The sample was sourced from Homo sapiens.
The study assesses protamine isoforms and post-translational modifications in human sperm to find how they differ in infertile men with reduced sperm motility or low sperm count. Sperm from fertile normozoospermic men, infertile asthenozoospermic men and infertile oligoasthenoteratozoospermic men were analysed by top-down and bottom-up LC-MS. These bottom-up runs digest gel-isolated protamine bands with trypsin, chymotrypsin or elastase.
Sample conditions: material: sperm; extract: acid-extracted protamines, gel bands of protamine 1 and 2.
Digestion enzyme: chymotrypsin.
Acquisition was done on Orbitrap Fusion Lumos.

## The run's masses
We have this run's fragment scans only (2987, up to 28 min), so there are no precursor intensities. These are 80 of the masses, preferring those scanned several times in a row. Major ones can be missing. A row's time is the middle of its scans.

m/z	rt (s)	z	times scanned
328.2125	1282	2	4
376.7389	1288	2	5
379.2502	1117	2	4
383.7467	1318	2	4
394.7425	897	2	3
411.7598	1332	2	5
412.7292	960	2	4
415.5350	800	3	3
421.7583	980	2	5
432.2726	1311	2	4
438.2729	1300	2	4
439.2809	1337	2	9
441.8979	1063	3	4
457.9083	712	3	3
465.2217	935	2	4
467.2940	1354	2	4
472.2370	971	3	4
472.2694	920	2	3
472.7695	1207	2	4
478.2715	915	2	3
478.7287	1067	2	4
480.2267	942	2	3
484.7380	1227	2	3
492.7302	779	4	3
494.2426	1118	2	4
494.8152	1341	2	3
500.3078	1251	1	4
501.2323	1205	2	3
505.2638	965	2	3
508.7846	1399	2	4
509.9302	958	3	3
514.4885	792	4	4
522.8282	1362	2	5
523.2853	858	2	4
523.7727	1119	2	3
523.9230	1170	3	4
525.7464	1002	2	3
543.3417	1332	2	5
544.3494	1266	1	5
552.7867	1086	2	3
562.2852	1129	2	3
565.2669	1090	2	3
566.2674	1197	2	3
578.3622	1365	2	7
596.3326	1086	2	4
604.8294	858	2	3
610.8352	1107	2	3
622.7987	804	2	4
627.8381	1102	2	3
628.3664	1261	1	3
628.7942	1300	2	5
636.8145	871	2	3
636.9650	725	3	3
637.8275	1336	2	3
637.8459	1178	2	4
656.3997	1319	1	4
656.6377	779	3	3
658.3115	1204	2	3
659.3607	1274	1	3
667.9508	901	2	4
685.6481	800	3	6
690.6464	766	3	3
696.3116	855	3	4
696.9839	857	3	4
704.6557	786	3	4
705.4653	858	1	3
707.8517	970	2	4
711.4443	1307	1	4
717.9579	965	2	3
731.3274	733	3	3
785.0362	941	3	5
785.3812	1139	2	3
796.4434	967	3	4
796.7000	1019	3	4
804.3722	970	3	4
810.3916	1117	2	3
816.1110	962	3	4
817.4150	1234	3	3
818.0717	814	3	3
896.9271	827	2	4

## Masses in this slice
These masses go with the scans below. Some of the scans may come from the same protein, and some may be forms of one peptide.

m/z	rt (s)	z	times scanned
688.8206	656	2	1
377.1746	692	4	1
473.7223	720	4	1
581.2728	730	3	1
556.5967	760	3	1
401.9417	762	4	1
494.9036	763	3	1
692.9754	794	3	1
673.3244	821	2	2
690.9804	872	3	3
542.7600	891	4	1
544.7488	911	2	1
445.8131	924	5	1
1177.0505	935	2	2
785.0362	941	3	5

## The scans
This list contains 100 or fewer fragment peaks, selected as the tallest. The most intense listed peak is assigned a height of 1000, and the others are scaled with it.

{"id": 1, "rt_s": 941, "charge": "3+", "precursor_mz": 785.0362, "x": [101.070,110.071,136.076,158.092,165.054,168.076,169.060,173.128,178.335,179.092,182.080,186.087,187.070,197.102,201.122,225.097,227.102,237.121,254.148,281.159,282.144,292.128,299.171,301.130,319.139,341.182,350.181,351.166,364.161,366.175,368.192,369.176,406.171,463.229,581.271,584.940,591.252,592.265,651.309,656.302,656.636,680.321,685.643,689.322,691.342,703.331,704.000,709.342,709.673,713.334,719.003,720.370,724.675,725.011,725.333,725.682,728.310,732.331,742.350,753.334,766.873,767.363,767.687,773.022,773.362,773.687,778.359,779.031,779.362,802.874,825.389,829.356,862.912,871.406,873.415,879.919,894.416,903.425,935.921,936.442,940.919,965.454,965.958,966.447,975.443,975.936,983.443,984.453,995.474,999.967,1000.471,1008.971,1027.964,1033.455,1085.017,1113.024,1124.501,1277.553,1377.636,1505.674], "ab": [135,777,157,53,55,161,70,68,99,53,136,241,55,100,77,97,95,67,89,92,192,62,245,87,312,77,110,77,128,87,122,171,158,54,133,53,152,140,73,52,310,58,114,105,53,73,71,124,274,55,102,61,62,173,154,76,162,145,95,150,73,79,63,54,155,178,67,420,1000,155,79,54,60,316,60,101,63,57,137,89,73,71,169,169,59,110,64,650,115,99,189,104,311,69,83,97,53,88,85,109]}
Annotation: 182.080 = y1 +Y, 319.139 = y2 +H, 406.171 = y3 +S, 591.252 = y5 +GQ, 728.310 = y6 +H, 829.356 = y7 +T, 1277.553 = y10 +YER, 1505.674 = y12 +EV, 753.334 = y12 2+, 802.874 = y13 2+ +V, 871.406 = y14 2+ +H, 935.921 = y15 2+ +E, 984.453 = y16 2+ +P, 1027.964 = y17 2+ +S, 685.643 = y17 3+, 1113.024 = y19 2+ +GL, 742.350 = y19 3+, 186.087 = b2 +QG, 299.171 = b3 +L, 301.130 = y2-H2O, 975.443 = y16-H2O 2+, 975.936 = y16-NH3 2+, 168.076 = b2-H2O, 169.060 = b2-NH3, 281.159 = b3-H2O, 282.144 = b3-NH3, 368.192 = b4-H2O, 369.176 = b4-NH3, 732.331 = b7-NH3, 366.175 = b7-H2O 2+, 873.415 = b15-NH3 2+, 965.454 = b17-H2O 2+, 965.958 = b17-NH3 2+, 1008.971 = b18-H2O 2+, 101.070 = a1, 158.092 = a2, 779.031 = precursor-H2O 3+, 779.362 = precursor-NH3 3+, 173.128 = internal LS-CO, 197.102 = internal SH-CO, 201.122 = internal LS, 225.097 = internal SH, 227.102 = internal PE, 364.161 = internal PEH, 463.229 = internal PEHV, 691.342 = internal PEHVEV, 110.071 = immonium H, 136.076 = immonium Y
Matches:
- QGLSPEHVEVYERTHGQSHY (confidence 99%)

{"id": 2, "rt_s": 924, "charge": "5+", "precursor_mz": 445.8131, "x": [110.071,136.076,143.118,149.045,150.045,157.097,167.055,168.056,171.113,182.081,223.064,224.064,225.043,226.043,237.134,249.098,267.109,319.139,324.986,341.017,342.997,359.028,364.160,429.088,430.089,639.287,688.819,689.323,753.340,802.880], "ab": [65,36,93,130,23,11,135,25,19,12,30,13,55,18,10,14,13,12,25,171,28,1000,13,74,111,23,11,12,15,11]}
Relative to scan 1, the neutral mass is about 128.06 Da lighter. The peaks in common include that scan's y1, y2, y12 2+ and y13 2+. Moved by the same mass: that scan's b3 to 171.113 (b2 here).
Annotation: 182.081 = y1 +Y, 319.139 = y2 +H, 639.287 = y10 2+, 688.819 = y11 2+ +V, 753.340 = y12 2+ +E, 802.880 = y13 2+ +V, 171.113 = b2 +GL, 143.118 = a2, 110.071 = immonium H, 136.076 = immonium Y, 689.323 = y11 2+ isotope
Matches:
- GLSPEHVEVYERTHGQSHY (confidence 90%)

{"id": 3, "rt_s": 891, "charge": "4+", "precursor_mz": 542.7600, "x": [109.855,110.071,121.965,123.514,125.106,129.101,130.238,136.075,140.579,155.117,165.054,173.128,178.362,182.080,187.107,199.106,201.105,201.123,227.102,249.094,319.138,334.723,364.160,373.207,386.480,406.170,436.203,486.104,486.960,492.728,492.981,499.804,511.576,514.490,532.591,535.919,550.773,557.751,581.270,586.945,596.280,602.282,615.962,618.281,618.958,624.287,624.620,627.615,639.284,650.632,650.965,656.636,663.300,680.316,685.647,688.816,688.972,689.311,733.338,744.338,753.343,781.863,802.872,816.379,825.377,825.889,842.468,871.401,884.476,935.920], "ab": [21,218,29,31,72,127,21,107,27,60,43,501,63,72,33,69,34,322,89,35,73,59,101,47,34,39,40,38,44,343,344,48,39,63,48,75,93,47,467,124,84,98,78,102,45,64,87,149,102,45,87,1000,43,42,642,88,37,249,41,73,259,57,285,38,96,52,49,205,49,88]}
Against scan 2, this peptide measures about 57.02 Da lighter. The peaks in common include that scan's y1, y2, y10 2+, y11 2+, y12 2+ and y13 2+.
Annotation: 182.080 = y1 +Y, 319.138 = y2 +H, 406.170 = y3 +S, 557.751 = y9 2+, 639.284 = y10 2+ +Y, 688.816 = y11 2+ +V, 753.343 = y12 2+ +E, 802.872 = y13 2+ +V, 871.401 = y14 2+ +H, 581.270 = y14 3+, 935.920 = y15 2+ +E, 624.287 = y15 3+, 656.636 = y16 3+ +P, 492.728 = y16 4+, 685.647 = y17 3+ +S, 201.123 = b2 +LS, 744.338 = y12-H2O 2+, 173.128 = a2, 199.106 = internal PE-CO, 227.102 = internal PE, 364.160 = internal PEH, 110.071 = immonium H, 136.075 = immonium Y, 492.981 = y16 4+ isotope, 624.620 = y15 3+ isotope
Matches:
- LSPEHVEVYERTHGQSHY (confidence 99%)

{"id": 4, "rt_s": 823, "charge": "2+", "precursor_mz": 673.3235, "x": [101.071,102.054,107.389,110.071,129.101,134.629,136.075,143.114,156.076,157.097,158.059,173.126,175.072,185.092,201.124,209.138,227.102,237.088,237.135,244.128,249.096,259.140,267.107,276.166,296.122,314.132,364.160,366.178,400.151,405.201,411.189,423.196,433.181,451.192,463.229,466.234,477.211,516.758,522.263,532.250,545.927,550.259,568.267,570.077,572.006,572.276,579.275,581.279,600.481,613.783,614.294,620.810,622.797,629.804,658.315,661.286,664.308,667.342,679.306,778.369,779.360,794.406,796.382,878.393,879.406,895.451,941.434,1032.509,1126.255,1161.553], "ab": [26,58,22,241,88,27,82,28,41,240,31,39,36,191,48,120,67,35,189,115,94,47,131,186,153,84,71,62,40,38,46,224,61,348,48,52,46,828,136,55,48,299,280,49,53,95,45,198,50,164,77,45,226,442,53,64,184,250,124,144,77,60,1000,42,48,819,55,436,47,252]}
Annotation: 276.166 = y2 +RT, 568.267 = y4 +YE, 667.342 = y5 +V, 796.382 = y6 +E, 895.451 = y7 +V, 1032.509 = y8 +H, 516.758 = y8 2+, 1161.553 = y9 +E, 581.279 = y9 2+, 629.804 = y10 2+ +P, 185.092 = b2 +SP, 314.132 = b3 +E, 451.192 = b4 +H, 550.259 = b5 +V, 679.306 = b6 +E, 778.369 = b7 +V, 941.434 = b8 +Y, 102.054 = y1-H2O, 259.140 = y2-NH3, 779.360 = y6-NH3, 572.276 = y9-H2O 2+, 296.122 = b3-H2O, 433.181 = b4-H2O, 532.250 = b5-H2O, 661.286 = b6-H2O, 157.097 = a2, 423.196 = a4, 522.263 = a5, 664.308 = precursor-H2O 2+, 209.138 = internal HV-CO, 227.102 = internal PE, 237.135 = internal HV, 249.096 = internal EH-H2O, 267.107 = internal EH, 364.160 = internal PEH, 366.178 = internal EHV, 463.229 = internal PEHV, 110.071 = immonium H, 136.075 = immonium Y
Matches:
- SPEHVEVYERT (confidence 99%)

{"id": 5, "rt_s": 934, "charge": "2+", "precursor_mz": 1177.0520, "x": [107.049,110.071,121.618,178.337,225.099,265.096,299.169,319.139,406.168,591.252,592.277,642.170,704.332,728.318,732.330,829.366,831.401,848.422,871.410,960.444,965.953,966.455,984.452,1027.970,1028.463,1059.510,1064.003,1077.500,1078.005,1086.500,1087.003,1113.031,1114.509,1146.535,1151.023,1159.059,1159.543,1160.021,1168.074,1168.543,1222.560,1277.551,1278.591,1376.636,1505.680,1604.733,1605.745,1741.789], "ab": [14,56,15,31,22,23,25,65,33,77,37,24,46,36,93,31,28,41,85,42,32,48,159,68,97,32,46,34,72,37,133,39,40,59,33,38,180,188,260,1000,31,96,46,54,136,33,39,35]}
Same neutral mass as scan 1, at another charge and at about the same time. Recurring here: that scan's y6, y7, y10, y12, y14 2+, y16 2+, y17 2+ and y19 2+.
Annotation: 319.139 = y2 +HY, 406.168 = y3 +S, 591.252 = y5 +GQ, 728.318 = y6 +H, 829.366 = y7 +T, 1114.509 = y9 +ER, 1277.551 = y10 +Y, 1376.636 = y11 +V, 1505.680 = y12 +E, 1604.733 = y13 +V, 1741.789 = y14 +H, 871.410 = y14 2+, 984.452 = y16 2+ +PE, 1027.970 = y17 2+ +S, 1113.031 = y19 2+ +GL, 299.169 = b3 +QGL, 848.422 = b8, 1086.500 = b19 2+, 732.330 = b7-NH3, 831.401 = b8-NH3, 960.444 = b9-NH3, 1059.510 = b10-NH3, 1222.560 = b11-NH3, 965.953 = b17-NH3 2+, 1077.500 = b19-H2O 2+, 1078.005 = b19-NH3 2+, 1168.543 = precursor-NH3 2+, 225.099 = internal SH, 110.071 = immonium H, 966.455 = b17-NH3 2+ isotope, 1028.463 = y17 2+ isotope, 1605.745 = y13 isotope
Matches:
- QGLSPEHVEVYERTHGQSHY (confidence 99%)

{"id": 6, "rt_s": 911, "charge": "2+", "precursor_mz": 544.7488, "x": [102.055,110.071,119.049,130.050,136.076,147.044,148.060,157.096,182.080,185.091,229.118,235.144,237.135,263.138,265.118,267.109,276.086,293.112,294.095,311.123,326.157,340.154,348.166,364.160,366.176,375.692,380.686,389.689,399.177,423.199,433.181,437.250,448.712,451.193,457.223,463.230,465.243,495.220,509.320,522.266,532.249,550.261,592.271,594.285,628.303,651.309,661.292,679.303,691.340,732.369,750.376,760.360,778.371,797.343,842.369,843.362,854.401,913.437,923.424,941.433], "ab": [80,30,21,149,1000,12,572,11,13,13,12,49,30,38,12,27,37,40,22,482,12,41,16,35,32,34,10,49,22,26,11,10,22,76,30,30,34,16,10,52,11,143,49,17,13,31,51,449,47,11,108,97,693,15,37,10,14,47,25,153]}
Compared with scan 4, the neutral mass is about 257.15 Da lighter. Recurring here: scan 4's b2, b4, b5, b6, b7 and b8. Moved by the same mass: scan 4's y4 to 311.123 (y2 here).
Annotation: 148.060 = y1 +E, 311.123 = y2 +Y, 185.091 = b2 +SP, 451.193 = b4 +EH, 550.261 = b5 +V, 679.303 = b6 +E, 340.154 = b6 2+, 778.371 = b7 +V, 389.689 = b7 2+, 941.433 = b8 +Y, 130.050 = y1-H2O, 293.112 = y2-H2O, 433.181 = b4-H2O, 532.249 = b5-H2O, 661.292 = b6-H2O, 760.360 = b7-H2O, 380.686 = b7-H2O 2+, 923.424 = b8-H2O, 157.096 = a2, 423.199 = a4, 522.266 = a5, 651.309 = a6, 750.376 = a7, 913.437 = a8, 229.118 = internal VE, 235.144 = internal VY-CO, 237.135 = internal HV, 263.138 = internal VY, 267.109 = internal EH, 348.166 = internal EHV-H2O, 364.160 = internal PEH, 366.176 = internal EHV, 463.230 = internal PEHV, 465.243 = internal HVEV, 495.220 = internal EHVE, 592.271 = internal PEHVE, 691.340 = internal PEHVEV, 102.055 = immonium E, 110.071 = immonium H, 136.076 = immonium Y
Matches:
- SPEHVEVYE (confidence 99%)

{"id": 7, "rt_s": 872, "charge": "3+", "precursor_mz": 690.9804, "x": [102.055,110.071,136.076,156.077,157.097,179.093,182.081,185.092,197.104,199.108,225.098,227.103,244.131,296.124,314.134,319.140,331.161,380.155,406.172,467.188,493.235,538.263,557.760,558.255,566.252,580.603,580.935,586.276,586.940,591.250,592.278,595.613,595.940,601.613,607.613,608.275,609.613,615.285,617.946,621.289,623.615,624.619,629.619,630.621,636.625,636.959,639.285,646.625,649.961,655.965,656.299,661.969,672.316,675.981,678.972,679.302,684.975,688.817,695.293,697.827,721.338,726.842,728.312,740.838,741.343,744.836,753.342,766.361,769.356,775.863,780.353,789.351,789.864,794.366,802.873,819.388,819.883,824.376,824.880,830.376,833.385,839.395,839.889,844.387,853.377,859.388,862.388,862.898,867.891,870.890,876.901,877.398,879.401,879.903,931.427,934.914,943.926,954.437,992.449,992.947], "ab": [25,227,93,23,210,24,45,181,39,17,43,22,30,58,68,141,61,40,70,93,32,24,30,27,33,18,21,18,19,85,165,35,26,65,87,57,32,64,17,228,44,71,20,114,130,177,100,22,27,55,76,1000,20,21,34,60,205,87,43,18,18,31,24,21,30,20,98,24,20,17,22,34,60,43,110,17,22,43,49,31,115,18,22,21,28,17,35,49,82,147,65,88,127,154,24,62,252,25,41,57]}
Compared with scan 3, this peptide measures about 97.09 Da lighter. Recurring here: scan 3's y1, y2, y3, y9 2+, y10 2+, y11 2+, y12 2+ and y13 2+.
Annotation: 182.081 = y1 +Y, 319.140 = y2 +H, 406.172 = y3 +S, 591.250 = y5 +GQ, 728.312 = y6 +H, 493.235 = y8 2+ +RT, 557.760 = y9 2+ +E, 639.285 = y10 2+ +Y, 688.817 = y11 2+ +V, 753.342 = y12 2+ +E, 802.873 = y13 2+ +V, 879.401 = y14 2+ +H(+15.99), 943.926 = y15 2+ +E, 629.619 = y15 3+, 992.449 = y16 2+ +P, 661.969 = y16 3+, 185.092 = b2 +SP, 314.134 = b3 +E, 467.188 = b4 +H(+15.99), 566.252 = b5 +V, 695.293 = b6 +E, 794.366 = b7 +V, 672.316 = b11 2+, 740.838 = b12 2+ +H, 769.356 = b13 2+ +G, 833.385 = b14 2+ +Q, 876.901 = b15 2+ +S, 744.836 = y12-NH3 2+, 870.890 = y14-NH3 2+, 934.914 = y15-H2O 2+, 296.124 = b3-H2O, 824.376 = b14-H2O 2+, 824.880 = b14-NH3 2+, 867.891 = b15-H2O 2+, 157.097 = a2, 538.263 = a5, 684.975 = precursor-H2O 3+, 197.104 = internal SH-CO, 199.108 = internal PE-CO, 225.098 = internal SH, 227.103 = internal PE, 380.155 = internal PEH(+15.99), 102.055 = immonium E, 110.071 = immonium H, 136.076 = immonium Y, 741.343 = b12 2+ isotope, 877.398 = b15 2+ isotope, 879.903 = y14 2+ isotope, 992.947 = y16 2+ isotope
Matches:
- SPEH(+15.99)VEVYERTHGQSHY (confidence 90%)

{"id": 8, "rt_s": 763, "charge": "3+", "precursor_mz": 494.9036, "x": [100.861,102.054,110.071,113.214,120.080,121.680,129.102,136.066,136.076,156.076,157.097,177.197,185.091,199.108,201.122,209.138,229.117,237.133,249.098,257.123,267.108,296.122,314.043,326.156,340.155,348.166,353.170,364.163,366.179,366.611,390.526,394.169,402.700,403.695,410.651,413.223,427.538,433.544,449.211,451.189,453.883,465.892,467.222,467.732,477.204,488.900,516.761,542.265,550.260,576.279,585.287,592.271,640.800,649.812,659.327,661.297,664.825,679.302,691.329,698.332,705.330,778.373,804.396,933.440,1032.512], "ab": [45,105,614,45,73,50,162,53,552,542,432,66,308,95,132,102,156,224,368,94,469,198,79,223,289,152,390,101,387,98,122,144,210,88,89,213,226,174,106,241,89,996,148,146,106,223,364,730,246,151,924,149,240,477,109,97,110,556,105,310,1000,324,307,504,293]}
Relative to scan 4, this peptide measures about 137.06 Da heavier. The peaks in common include scan 4's b2, b4, b5, b6 and b7. Moved by the same mass: that scan's y2 to 413.223 (y3 here), y4 to 705.330 (y5 here), y5 to 804.396 (y6 here), y6 to 933.440 (y7 here), y7 to 1032.512 (y8 here).
Annotation: 156.076 = y1 +H, 257.123 = y2 +T, 413.223 = y3 +R, 542.265 = y4 +E, 705.330 = y5 +Y, 353.170 = y5 2+, 804.396 = y6 +V, 402.700 = y6 2+, 933.440 = y7 +E, 467.222 = y7 2+, 1032.512 = y8 +V, 516.761 = y8 2+, 585.287 = y9 2+ +H, 390.526 = y9 3+, 649.812 = y10 2+ +E, 433.544 = y10 3+, 698.332 = y11 2+ +P, 465.892 = y11 3+, 185.091 = b2 +SP, 451.189 = b4 +EH, 550.260 = b5 +V, 679.302 = b6 +E, 340.155 = b6 2+, 778.373 = b7 +V, 576.279 = y9-H2O 2+, 640.800 = y10-H2O 2+, 296.122 = b3-H2O, 661.297 = b6-H2O, 157.097 = a2, 488.900 = precursor-H2O 3+, 201.122 = internal VE-CO, 209.138 = internal HV-CO, 229.117 = internal VE, 237.133 = internal HV, 249.098 = internal EH-H2O, 267.108 = internal EH, 364.163 = internal PEH, 449.211 = internal YER, 592.271 = internal PEHVE, 102.054 = immonium E, 110.071 = immonium H, 136.076 = immonium Y
Matches:
- SPEHVEVYERTH (confidence 99%)

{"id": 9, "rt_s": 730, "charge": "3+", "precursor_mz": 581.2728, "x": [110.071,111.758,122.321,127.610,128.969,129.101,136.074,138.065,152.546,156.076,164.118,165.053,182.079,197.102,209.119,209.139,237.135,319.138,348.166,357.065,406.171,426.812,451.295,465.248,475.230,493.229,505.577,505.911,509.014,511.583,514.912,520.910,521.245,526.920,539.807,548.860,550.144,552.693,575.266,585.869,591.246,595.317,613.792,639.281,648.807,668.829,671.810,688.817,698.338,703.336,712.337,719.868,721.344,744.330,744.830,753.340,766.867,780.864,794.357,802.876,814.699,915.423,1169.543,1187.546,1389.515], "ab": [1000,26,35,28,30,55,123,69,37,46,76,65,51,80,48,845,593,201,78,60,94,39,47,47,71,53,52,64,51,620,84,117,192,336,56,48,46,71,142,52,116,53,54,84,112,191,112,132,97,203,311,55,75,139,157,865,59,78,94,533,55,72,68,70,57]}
Relative to scan 3, the neutral mass is about 426.21 Da lighter. The peaks in common include scan 3's y1, y2, y3, y10 2+, y11 2+, y12 2+ and y13 2+.
Annotation: 182.079 = y1 +Y, 319.138 = y2 +H, 406.171 = y3 +S, 591.246 = y5 +GQ, 493.229 = y8 2+ +RTH, 639.281 = y10 2+ +YE, 688.817 = y11 2+ +V, 753.340 = y12 2+ +E, 802.876 = y13 2+ +V, 237.135 = b2 +HV, 465.248 = b4 +EV, 668.829 = b11 2+, 712.337 = b12 2+ +S, 780.864 = b13 2+ +H, 744.330 = y12-H2O 2+, 744.830 = y12-NH3 2+, 794.357 = y13-NH3 2+, 348.166 = b3-H2O, 703.336 = b12-H2O 2+, 209.139 = a2, 575.266 = precursor-H2O 3+, 110.071 = immonium H, 136.074 = immonium Y
Matches:
- HVEVYERTHGQSHY (confidence 99%)

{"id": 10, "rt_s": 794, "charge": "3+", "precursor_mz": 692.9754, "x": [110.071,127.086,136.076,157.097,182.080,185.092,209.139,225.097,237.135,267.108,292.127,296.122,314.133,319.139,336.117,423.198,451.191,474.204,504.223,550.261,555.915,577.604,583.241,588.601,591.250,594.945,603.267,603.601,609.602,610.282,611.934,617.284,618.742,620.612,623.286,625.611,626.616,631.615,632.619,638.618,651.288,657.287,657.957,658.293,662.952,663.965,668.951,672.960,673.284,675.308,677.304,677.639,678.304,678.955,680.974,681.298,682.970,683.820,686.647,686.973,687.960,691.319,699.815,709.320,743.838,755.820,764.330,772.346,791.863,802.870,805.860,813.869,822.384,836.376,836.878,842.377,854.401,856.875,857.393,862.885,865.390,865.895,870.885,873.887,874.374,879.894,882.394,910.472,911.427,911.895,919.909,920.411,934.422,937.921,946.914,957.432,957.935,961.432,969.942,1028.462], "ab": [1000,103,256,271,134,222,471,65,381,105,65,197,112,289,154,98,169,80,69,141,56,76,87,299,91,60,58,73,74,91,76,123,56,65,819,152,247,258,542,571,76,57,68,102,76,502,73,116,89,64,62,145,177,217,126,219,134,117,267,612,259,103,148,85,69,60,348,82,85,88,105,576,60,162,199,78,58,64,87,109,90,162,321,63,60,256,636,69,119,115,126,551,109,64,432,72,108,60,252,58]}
Compared with scan 7, this peptide measures about 5.99 Da heavier. Shared peaks include scan 7's b2, b3, y1, y2 and y5. Moved by the same mass, divided by the ion's charge: scan 7's b11 2+ to 675.308, b12 2+ to 743.838, b13 2+ to 772.346, b14 2+ to 836.376, b15 2+ to 879.894.
Annotation: 182.080 = y1 +Y, 319.139 = y2 +H, 591.250 = y5 +GQS, 699.815 = y11 2+, 764.330 = y12 2+ +E, 813.869 = y13 2+ +V, 882.394 = y14 2+ +H, 588.601 = y14 3+, 946.914 = y15 2+ +E, 631.615 = y15 3+, 663.965 = y16 3+ +P, 185.092 = b2 +SP, 314.133 = b3 +E, 451.191 = b4 +H, 550.261 = b5 +V, 675.308 = b11 2+, 743.838 = b12 2+ +H, 772.346 = b13 2+ +G, 836.376 = b14 2+ +Q, 879.894 = b15 2+ +S, 755.820 = y12-NH3 2+, 873.887 = y14-NH3 2+, 296.122 = b3-H2O, 870.885 = b15-H2O 2+, 157.097 = a2, 423.198 = a4, 686.973 = precursor-H2O 3+, 110.071 = immonium H, 136.076 = immonium Y, 836.878 = b14 2+ isotope
Matches:
- SPEHVEVYERTHGQSHY with a sodium ion in place of a proton (+21.982 Da) (unlocalised) (confidence 90%)

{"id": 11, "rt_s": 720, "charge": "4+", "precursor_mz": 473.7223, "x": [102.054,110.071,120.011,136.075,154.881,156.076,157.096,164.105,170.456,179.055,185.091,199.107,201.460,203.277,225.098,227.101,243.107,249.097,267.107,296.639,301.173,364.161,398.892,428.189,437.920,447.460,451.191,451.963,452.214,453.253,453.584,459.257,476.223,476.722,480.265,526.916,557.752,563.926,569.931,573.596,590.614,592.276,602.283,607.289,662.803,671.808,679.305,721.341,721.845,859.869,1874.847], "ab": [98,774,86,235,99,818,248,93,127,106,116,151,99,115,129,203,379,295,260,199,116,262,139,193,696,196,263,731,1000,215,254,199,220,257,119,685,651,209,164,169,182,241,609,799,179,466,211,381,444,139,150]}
Against scan 8, this peptide measures about 409.17 Da heavier. Shared peaks include that scan's b2, b4, b6 and y1. Shifted by that mass, divided by the ion's charge: that scan's y5 2+ to 557.752 (y9 2+ here), y6 2+ to 607.289 (y10 2+ here), y7 2+ to 671.808 (y11 2+ here), y8 2+ to 721.341 (y12 2+ here), y9 3+ to 526.916 (y13 3+ here).
Annotation: 156.076 = y1 +H, 243.107 = y2 +S, 428.189 = y4 +GQ, 476.223 = y8 2+, 557.752 = y9 2+ +Y, 607.289 = y10 2+ +V, 671.808 = y11 2+ +E, 721.341 = y12 2+ +V, 526.916 = y13 3+ +H, 569.931 = y14 3+ +E, 602.283 = y15 3+ +P, 451.963 = y15 4+, 185.091 = b2 +SP, 451.191 = b4 +EH, 679.305 = b6 +VE, 225.098 = y2-H2O, 662.803 = y11-H2O 2+, 157.096 = a2, 199.107 = internal PE-CO, 227.101 = internal PE, 249.097 = internal EH-H2O, 267.107 = internal EH, 364.161 = internal PEH, 102.054 = immonium E, 110.071 = immonium H, 136.075 = immonium Y, 452.214 = y15 4+ isotope, 476.722 = y8 2+ isotope, 721.845 = y12 2+ isotope
Matches:
- SPEHVEVYERTHGQSH (confidence 99%)

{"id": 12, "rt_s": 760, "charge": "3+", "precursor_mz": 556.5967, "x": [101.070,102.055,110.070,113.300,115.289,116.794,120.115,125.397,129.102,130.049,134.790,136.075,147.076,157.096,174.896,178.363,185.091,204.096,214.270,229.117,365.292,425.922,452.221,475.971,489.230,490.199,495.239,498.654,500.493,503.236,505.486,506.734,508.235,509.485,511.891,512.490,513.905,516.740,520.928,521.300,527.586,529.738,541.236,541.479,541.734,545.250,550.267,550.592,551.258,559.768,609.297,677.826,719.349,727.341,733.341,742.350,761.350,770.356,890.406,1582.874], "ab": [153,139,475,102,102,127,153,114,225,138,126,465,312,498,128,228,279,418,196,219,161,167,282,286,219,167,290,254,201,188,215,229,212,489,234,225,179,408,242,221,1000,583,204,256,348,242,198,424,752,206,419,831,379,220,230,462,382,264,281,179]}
Relative to scan 8, this peptide measures about 185.08 Da heavier. Recurring here: scan 8's b2 and b5. Moved by the same mass, divided by the ion's charge: scan 8's y4 to 727.341 (y6 here), y5 to 890.406 (y7 here), y6 2+ to 495.239 (y8 2+ here), y7 2+ to 559.768 (y9 2+ here), y8 2+ to 609.297 (y10 2+ here).
Annotation: 147.076 = y1 +Q, 204.096 = y2 +G, 727.341 = y6, 890.406 = y7 +Y, 495.239 = y8 2+ +V, 559.768 = y9 2+ +E, 609.297 = y10 2+ +V, 677.826 = y11 2+ +H, 452.221 = y11 3+, 742.350 = y12 2+ +E, 527.586 = y13 3+ +P, 185.091 = b2 +SP, 550.267 = b5 +EHV, 761.350 = b13 2+, 130.049 = y1-NH3, 551.258 = y9-NH3 2+, 733.341 = y12-H2O 2+, 157.096 = a2, 550.592 = precursor-H2O 3+, 229.117 = internal VE, 101.070 = immonium Q, 102.055 = immonium E, 110.070 = immonium H, 136.075 = immonium Y
Matches:
- SPEHVEVYERTHGQ (confidence 99%)

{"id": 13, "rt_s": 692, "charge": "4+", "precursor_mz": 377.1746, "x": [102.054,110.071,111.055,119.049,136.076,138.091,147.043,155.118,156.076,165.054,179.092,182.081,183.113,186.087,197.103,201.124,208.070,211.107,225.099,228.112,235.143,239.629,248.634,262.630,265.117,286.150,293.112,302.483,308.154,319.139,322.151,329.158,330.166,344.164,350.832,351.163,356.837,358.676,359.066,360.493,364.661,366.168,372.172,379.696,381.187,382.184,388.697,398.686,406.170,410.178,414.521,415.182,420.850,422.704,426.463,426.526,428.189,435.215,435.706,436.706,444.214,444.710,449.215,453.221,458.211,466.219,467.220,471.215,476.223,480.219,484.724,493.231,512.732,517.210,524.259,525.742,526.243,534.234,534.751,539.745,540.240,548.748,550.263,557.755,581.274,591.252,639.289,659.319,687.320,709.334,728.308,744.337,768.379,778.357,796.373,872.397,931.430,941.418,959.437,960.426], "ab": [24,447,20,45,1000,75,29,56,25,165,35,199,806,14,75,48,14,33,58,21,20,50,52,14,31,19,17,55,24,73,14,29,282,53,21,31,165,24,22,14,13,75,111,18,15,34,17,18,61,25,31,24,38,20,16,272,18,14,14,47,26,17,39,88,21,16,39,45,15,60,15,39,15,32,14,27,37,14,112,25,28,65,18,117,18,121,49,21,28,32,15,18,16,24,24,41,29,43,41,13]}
Against scan 9, this peptide measures about 236.13 Da lighter. Recurring here: that scan's y1, y2, y3, y5, y8 2+ and y10 2+.
Annotation: 182.081 = y1 +Y, 319.139 = y2 +H, 406.170 = y3 +S, 534.234 = y4 +Q, 591.252 = y5 +G, 728.308 = y6 +H, 364.661 = y6 2+, 415.182 = y7 2+ +T, 493.231 = y8 2+ +R, 329.158 = y8 3+, 557.755 = y9 2+ +E, 372.172 = y9 3+, 639.289 = y10 2+ +Y, 426.526 = y10 3+, 458.211 = b7 2+, 517.210 = y4-NH3, 484.724 = y8-NH3 2+, 548.748 = y9-H2O 2+, 211.107 = b2-H2O, 659.319 = b5-H2O, 330.166 = b5-H2O 2+, 449.215 = b7-H2O 2+, 102.054 = a1, 201.124 = a2, 186.087 = internal GQ, 197.103 = internal SH-CO, 225.099 = internal SH, 265.117 = internal YE-CO, 286.150 = internal ER, 293.112 = internal YE, 410.178 = internal HGQS, 524.259 = internal ERTH, 550.263 = internal YERT, 110.071 = immonium H, 136.076 = immonium Y
Matches:
- EVYERTHGQSHY (confidence 99%)

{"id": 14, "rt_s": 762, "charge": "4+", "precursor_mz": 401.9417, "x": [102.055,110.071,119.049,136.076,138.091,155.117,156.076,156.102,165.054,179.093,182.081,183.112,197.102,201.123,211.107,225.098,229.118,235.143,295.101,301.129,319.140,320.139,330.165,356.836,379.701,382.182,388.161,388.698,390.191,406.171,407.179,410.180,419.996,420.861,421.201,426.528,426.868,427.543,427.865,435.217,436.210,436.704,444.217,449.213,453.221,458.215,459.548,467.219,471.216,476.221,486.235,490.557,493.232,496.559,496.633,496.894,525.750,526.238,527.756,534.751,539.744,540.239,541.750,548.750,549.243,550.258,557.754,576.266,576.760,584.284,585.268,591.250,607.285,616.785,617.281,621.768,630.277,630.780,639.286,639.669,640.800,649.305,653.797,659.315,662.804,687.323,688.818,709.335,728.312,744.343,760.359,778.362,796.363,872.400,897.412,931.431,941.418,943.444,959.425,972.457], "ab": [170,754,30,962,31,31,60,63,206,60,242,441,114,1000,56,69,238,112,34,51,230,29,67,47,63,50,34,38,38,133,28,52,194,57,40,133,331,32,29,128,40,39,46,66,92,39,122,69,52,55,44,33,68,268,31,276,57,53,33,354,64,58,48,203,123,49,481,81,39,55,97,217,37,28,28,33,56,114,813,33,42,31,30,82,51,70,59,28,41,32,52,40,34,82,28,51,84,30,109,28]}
Relative to scan 13, the neutral mass is about 99.07 Da heavier. Recurring here: that scan's y2, y3, y5, y6, y8 2+, y9 2+, y10 2+ and y10 3+.
Annotation: 182.081 = y1 +Y, 319.140 = y2 +H, 406.171 = y3 +S, 591.250 = y5 +GQ, 728.312 = y6 +H, 493.232 = y8 2+ +RT, 557.754 = y9 2+ +E, 639.286 = y10 2+ +Y, 426.528 = y10 3+, 688.818 = y11 2+ +V, 459.548 = y11 3+, 229.118 = b2 +VE, 388.698 = b6 2+, 301.129 = y2-H2O, 388.161 = y3-H2O, 548.750 = y9-H2O 2+, 549.243 = y9-NH3 2+, 630.277 = y10-H2O 2+, 211.107 = b2-H2O, 201.123 = a2, 197.102 = internal SH-CO, 225.098 = internal SH, 410.180 = internal HGQS, 449.213 = internal YER, 550.258 = internal YERT, 102.055 = immonium E, 110.071 = immonium H, 136.076 = immonium Y
Matches:
- VEVYERTHGQSHY (confidence 99%)

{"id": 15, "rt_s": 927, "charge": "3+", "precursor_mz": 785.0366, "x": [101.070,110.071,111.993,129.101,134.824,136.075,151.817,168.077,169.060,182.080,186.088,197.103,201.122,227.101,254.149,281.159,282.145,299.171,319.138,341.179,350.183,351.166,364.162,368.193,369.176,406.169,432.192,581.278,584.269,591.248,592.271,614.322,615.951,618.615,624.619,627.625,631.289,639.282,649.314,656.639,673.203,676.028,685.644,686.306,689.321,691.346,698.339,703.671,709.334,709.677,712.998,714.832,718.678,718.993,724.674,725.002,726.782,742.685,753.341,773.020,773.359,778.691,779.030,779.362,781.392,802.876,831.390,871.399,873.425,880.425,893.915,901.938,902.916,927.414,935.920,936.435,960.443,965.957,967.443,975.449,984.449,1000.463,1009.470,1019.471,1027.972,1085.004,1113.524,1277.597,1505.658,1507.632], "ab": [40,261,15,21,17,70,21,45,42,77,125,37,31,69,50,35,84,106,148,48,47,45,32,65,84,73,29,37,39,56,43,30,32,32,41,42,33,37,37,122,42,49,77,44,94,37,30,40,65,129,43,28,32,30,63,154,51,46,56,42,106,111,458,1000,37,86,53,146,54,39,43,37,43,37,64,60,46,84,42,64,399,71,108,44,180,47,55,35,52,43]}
Same precursor as scan 1 and at about the same time. Shared peaks include scan 1's y12, y12 2+, y13 2+, y14 2+, y15 2+, y16 2+, y17 2+ and y17 3+.
Annotation: 182.080 = y1 +Y, 319.138 = y2 +H, 406.169 = y3 +S, 591.248 = y5 +GQ, 639.282 = y10 2+, 1505.658 = y12 +EV, 753.341 = y12 2+, 802.876 = y13 2+ +V, 871.399 = y14 2+ +H, 935.920 = y15 2+ +E, 984.449 = y16 2+ +P, 1027.972 = y17 2+ +S, 685.644 = y17 3+, 186.088 = b2 +QG, 299.171 = b3 +L, 967.443 = y8-H2O, 927.414 = y15-NH3 2+, 975.449 = y16-H2O 2+, 168.077 = b2-H2O, 169.060 = b2-NH3, 281.159 = b3-H2O, 282.145 = b3-NH3, 368.193 = b4-H2O, 369.176 = b4-NH3, 831.390 = b8-NH3, 960.443 = b9-NH3, 965.957 = b17-NH3 2+, 1009.470 = b18-NH3 2+, 101.070 = a1, 779.030 = precursor-H2O 3+, 779.362 = precursor-NH3 3+, 201.122 = internal LS, 227.101 = internal PE, 364.162 = internal PEH, 592.271 = internal PEHVE, 110.071 = immonium H, 136.075 = immonium Y
Matches:
- QGLSPEHVEVYERTHGQSHY (confidence 99%)

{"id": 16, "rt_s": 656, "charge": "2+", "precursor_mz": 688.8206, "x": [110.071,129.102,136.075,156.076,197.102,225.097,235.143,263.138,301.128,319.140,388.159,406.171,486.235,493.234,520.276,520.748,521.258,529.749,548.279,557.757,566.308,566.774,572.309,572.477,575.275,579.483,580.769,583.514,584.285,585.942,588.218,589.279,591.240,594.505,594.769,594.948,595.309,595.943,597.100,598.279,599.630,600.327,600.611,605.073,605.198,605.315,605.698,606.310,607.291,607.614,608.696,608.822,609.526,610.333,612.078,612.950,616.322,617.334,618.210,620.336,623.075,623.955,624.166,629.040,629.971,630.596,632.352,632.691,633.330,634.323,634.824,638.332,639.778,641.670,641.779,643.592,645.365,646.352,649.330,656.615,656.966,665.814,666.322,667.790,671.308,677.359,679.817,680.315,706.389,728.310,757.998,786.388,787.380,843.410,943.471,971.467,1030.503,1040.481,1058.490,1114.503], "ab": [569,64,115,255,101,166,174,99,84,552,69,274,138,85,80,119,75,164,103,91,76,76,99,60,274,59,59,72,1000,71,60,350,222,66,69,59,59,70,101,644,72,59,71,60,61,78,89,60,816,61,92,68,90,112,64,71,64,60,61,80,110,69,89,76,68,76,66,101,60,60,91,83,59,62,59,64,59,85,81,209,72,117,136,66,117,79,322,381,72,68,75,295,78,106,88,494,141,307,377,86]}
Compared with scan 13, the neutral mass is about 129.04 Da lighter. The peaks in common include that scan's y2, y3, y6, y8 2+ and y9 2+.
Annotation: 319.140 = y2 +HY, 406.171 = y3 +S, 728.310 = y6 +HGQ, 493.234 = y8 2+ +RT, 1114.503 = y9 +E, 557.757 = y9 2+, 263.138 = b2 +VY, 548.279 = b4 +ER, 649.330 = b5 +T, 786.388 = b6 +H, 843.410 = b7 +G, 971.467 = b8 +Q, 486.235 = b8 2+, 1058.490 = b9 +S, 529.749 = b9 2+, 598.279 = b10 2+ +H, 301.128 = y2-H2O, 388.159 = y3-H2O, 1040.481 = b9-H2O, 520.748 = b9-H2O 2+, 589.279 = b10-H2O 2+, 235.143 = a2, 943.471 = a8, 1030.503 = a9, 679.817 = precursor-H2O 2+, 680.315 = precursor-NH3 2+, 197.102 = internal SH-CO, 225.097 = internal SH, 110.071 = immonium H, 136.075 = immonium Y
Matches:
- VYERTHGQSHY (confidence 99%)

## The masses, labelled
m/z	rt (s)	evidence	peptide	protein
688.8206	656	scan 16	VYERTHGQSHY	PRM2
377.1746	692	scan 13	EVYERTHGQSHY	PRM2
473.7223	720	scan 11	SPEHVEVYERTHGQSH	PRM2
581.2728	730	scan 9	HVEVYERTHGQSHY	PRM2
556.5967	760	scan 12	SPEHVEVYERTHGQ	PRM2
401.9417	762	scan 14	VEVYERTHGQSHY	PRM2
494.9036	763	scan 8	SPEHVEVYERTH	PRM2
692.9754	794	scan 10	SPEHVEVYERTHGQSHY and a sodium ion in place of a proton (+21.982 Da), position not fixed by the fragments	PRM2
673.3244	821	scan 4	SPEHVEVYERT	PRM2
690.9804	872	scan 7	SPEH(+15.99)VEVYERTHGQSHY	PRM2
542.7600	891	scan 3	LSPEHVEVYERTHGQSHY	PRM2
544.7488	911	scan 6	SPEHVEVYE	PRM2
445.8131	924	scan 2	GLSPEHVEVYERTHGQSHY	PRM2
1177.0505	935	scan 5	QGLSPEHVEVYERTHGQSHY	PRM2
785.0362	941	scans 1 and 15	QGLSPEHVEVYERTHGQSHY	PRM2

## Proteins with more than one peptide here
- Scans 1, 2, 3, 4, 5, 6, 7, 8, 9, 10, 11, 12, 13, 14, 15 and 16: 13 peptides of Protamine-2 (PRM2, P04554). These scans cover residues 34-53 of its 102 residues.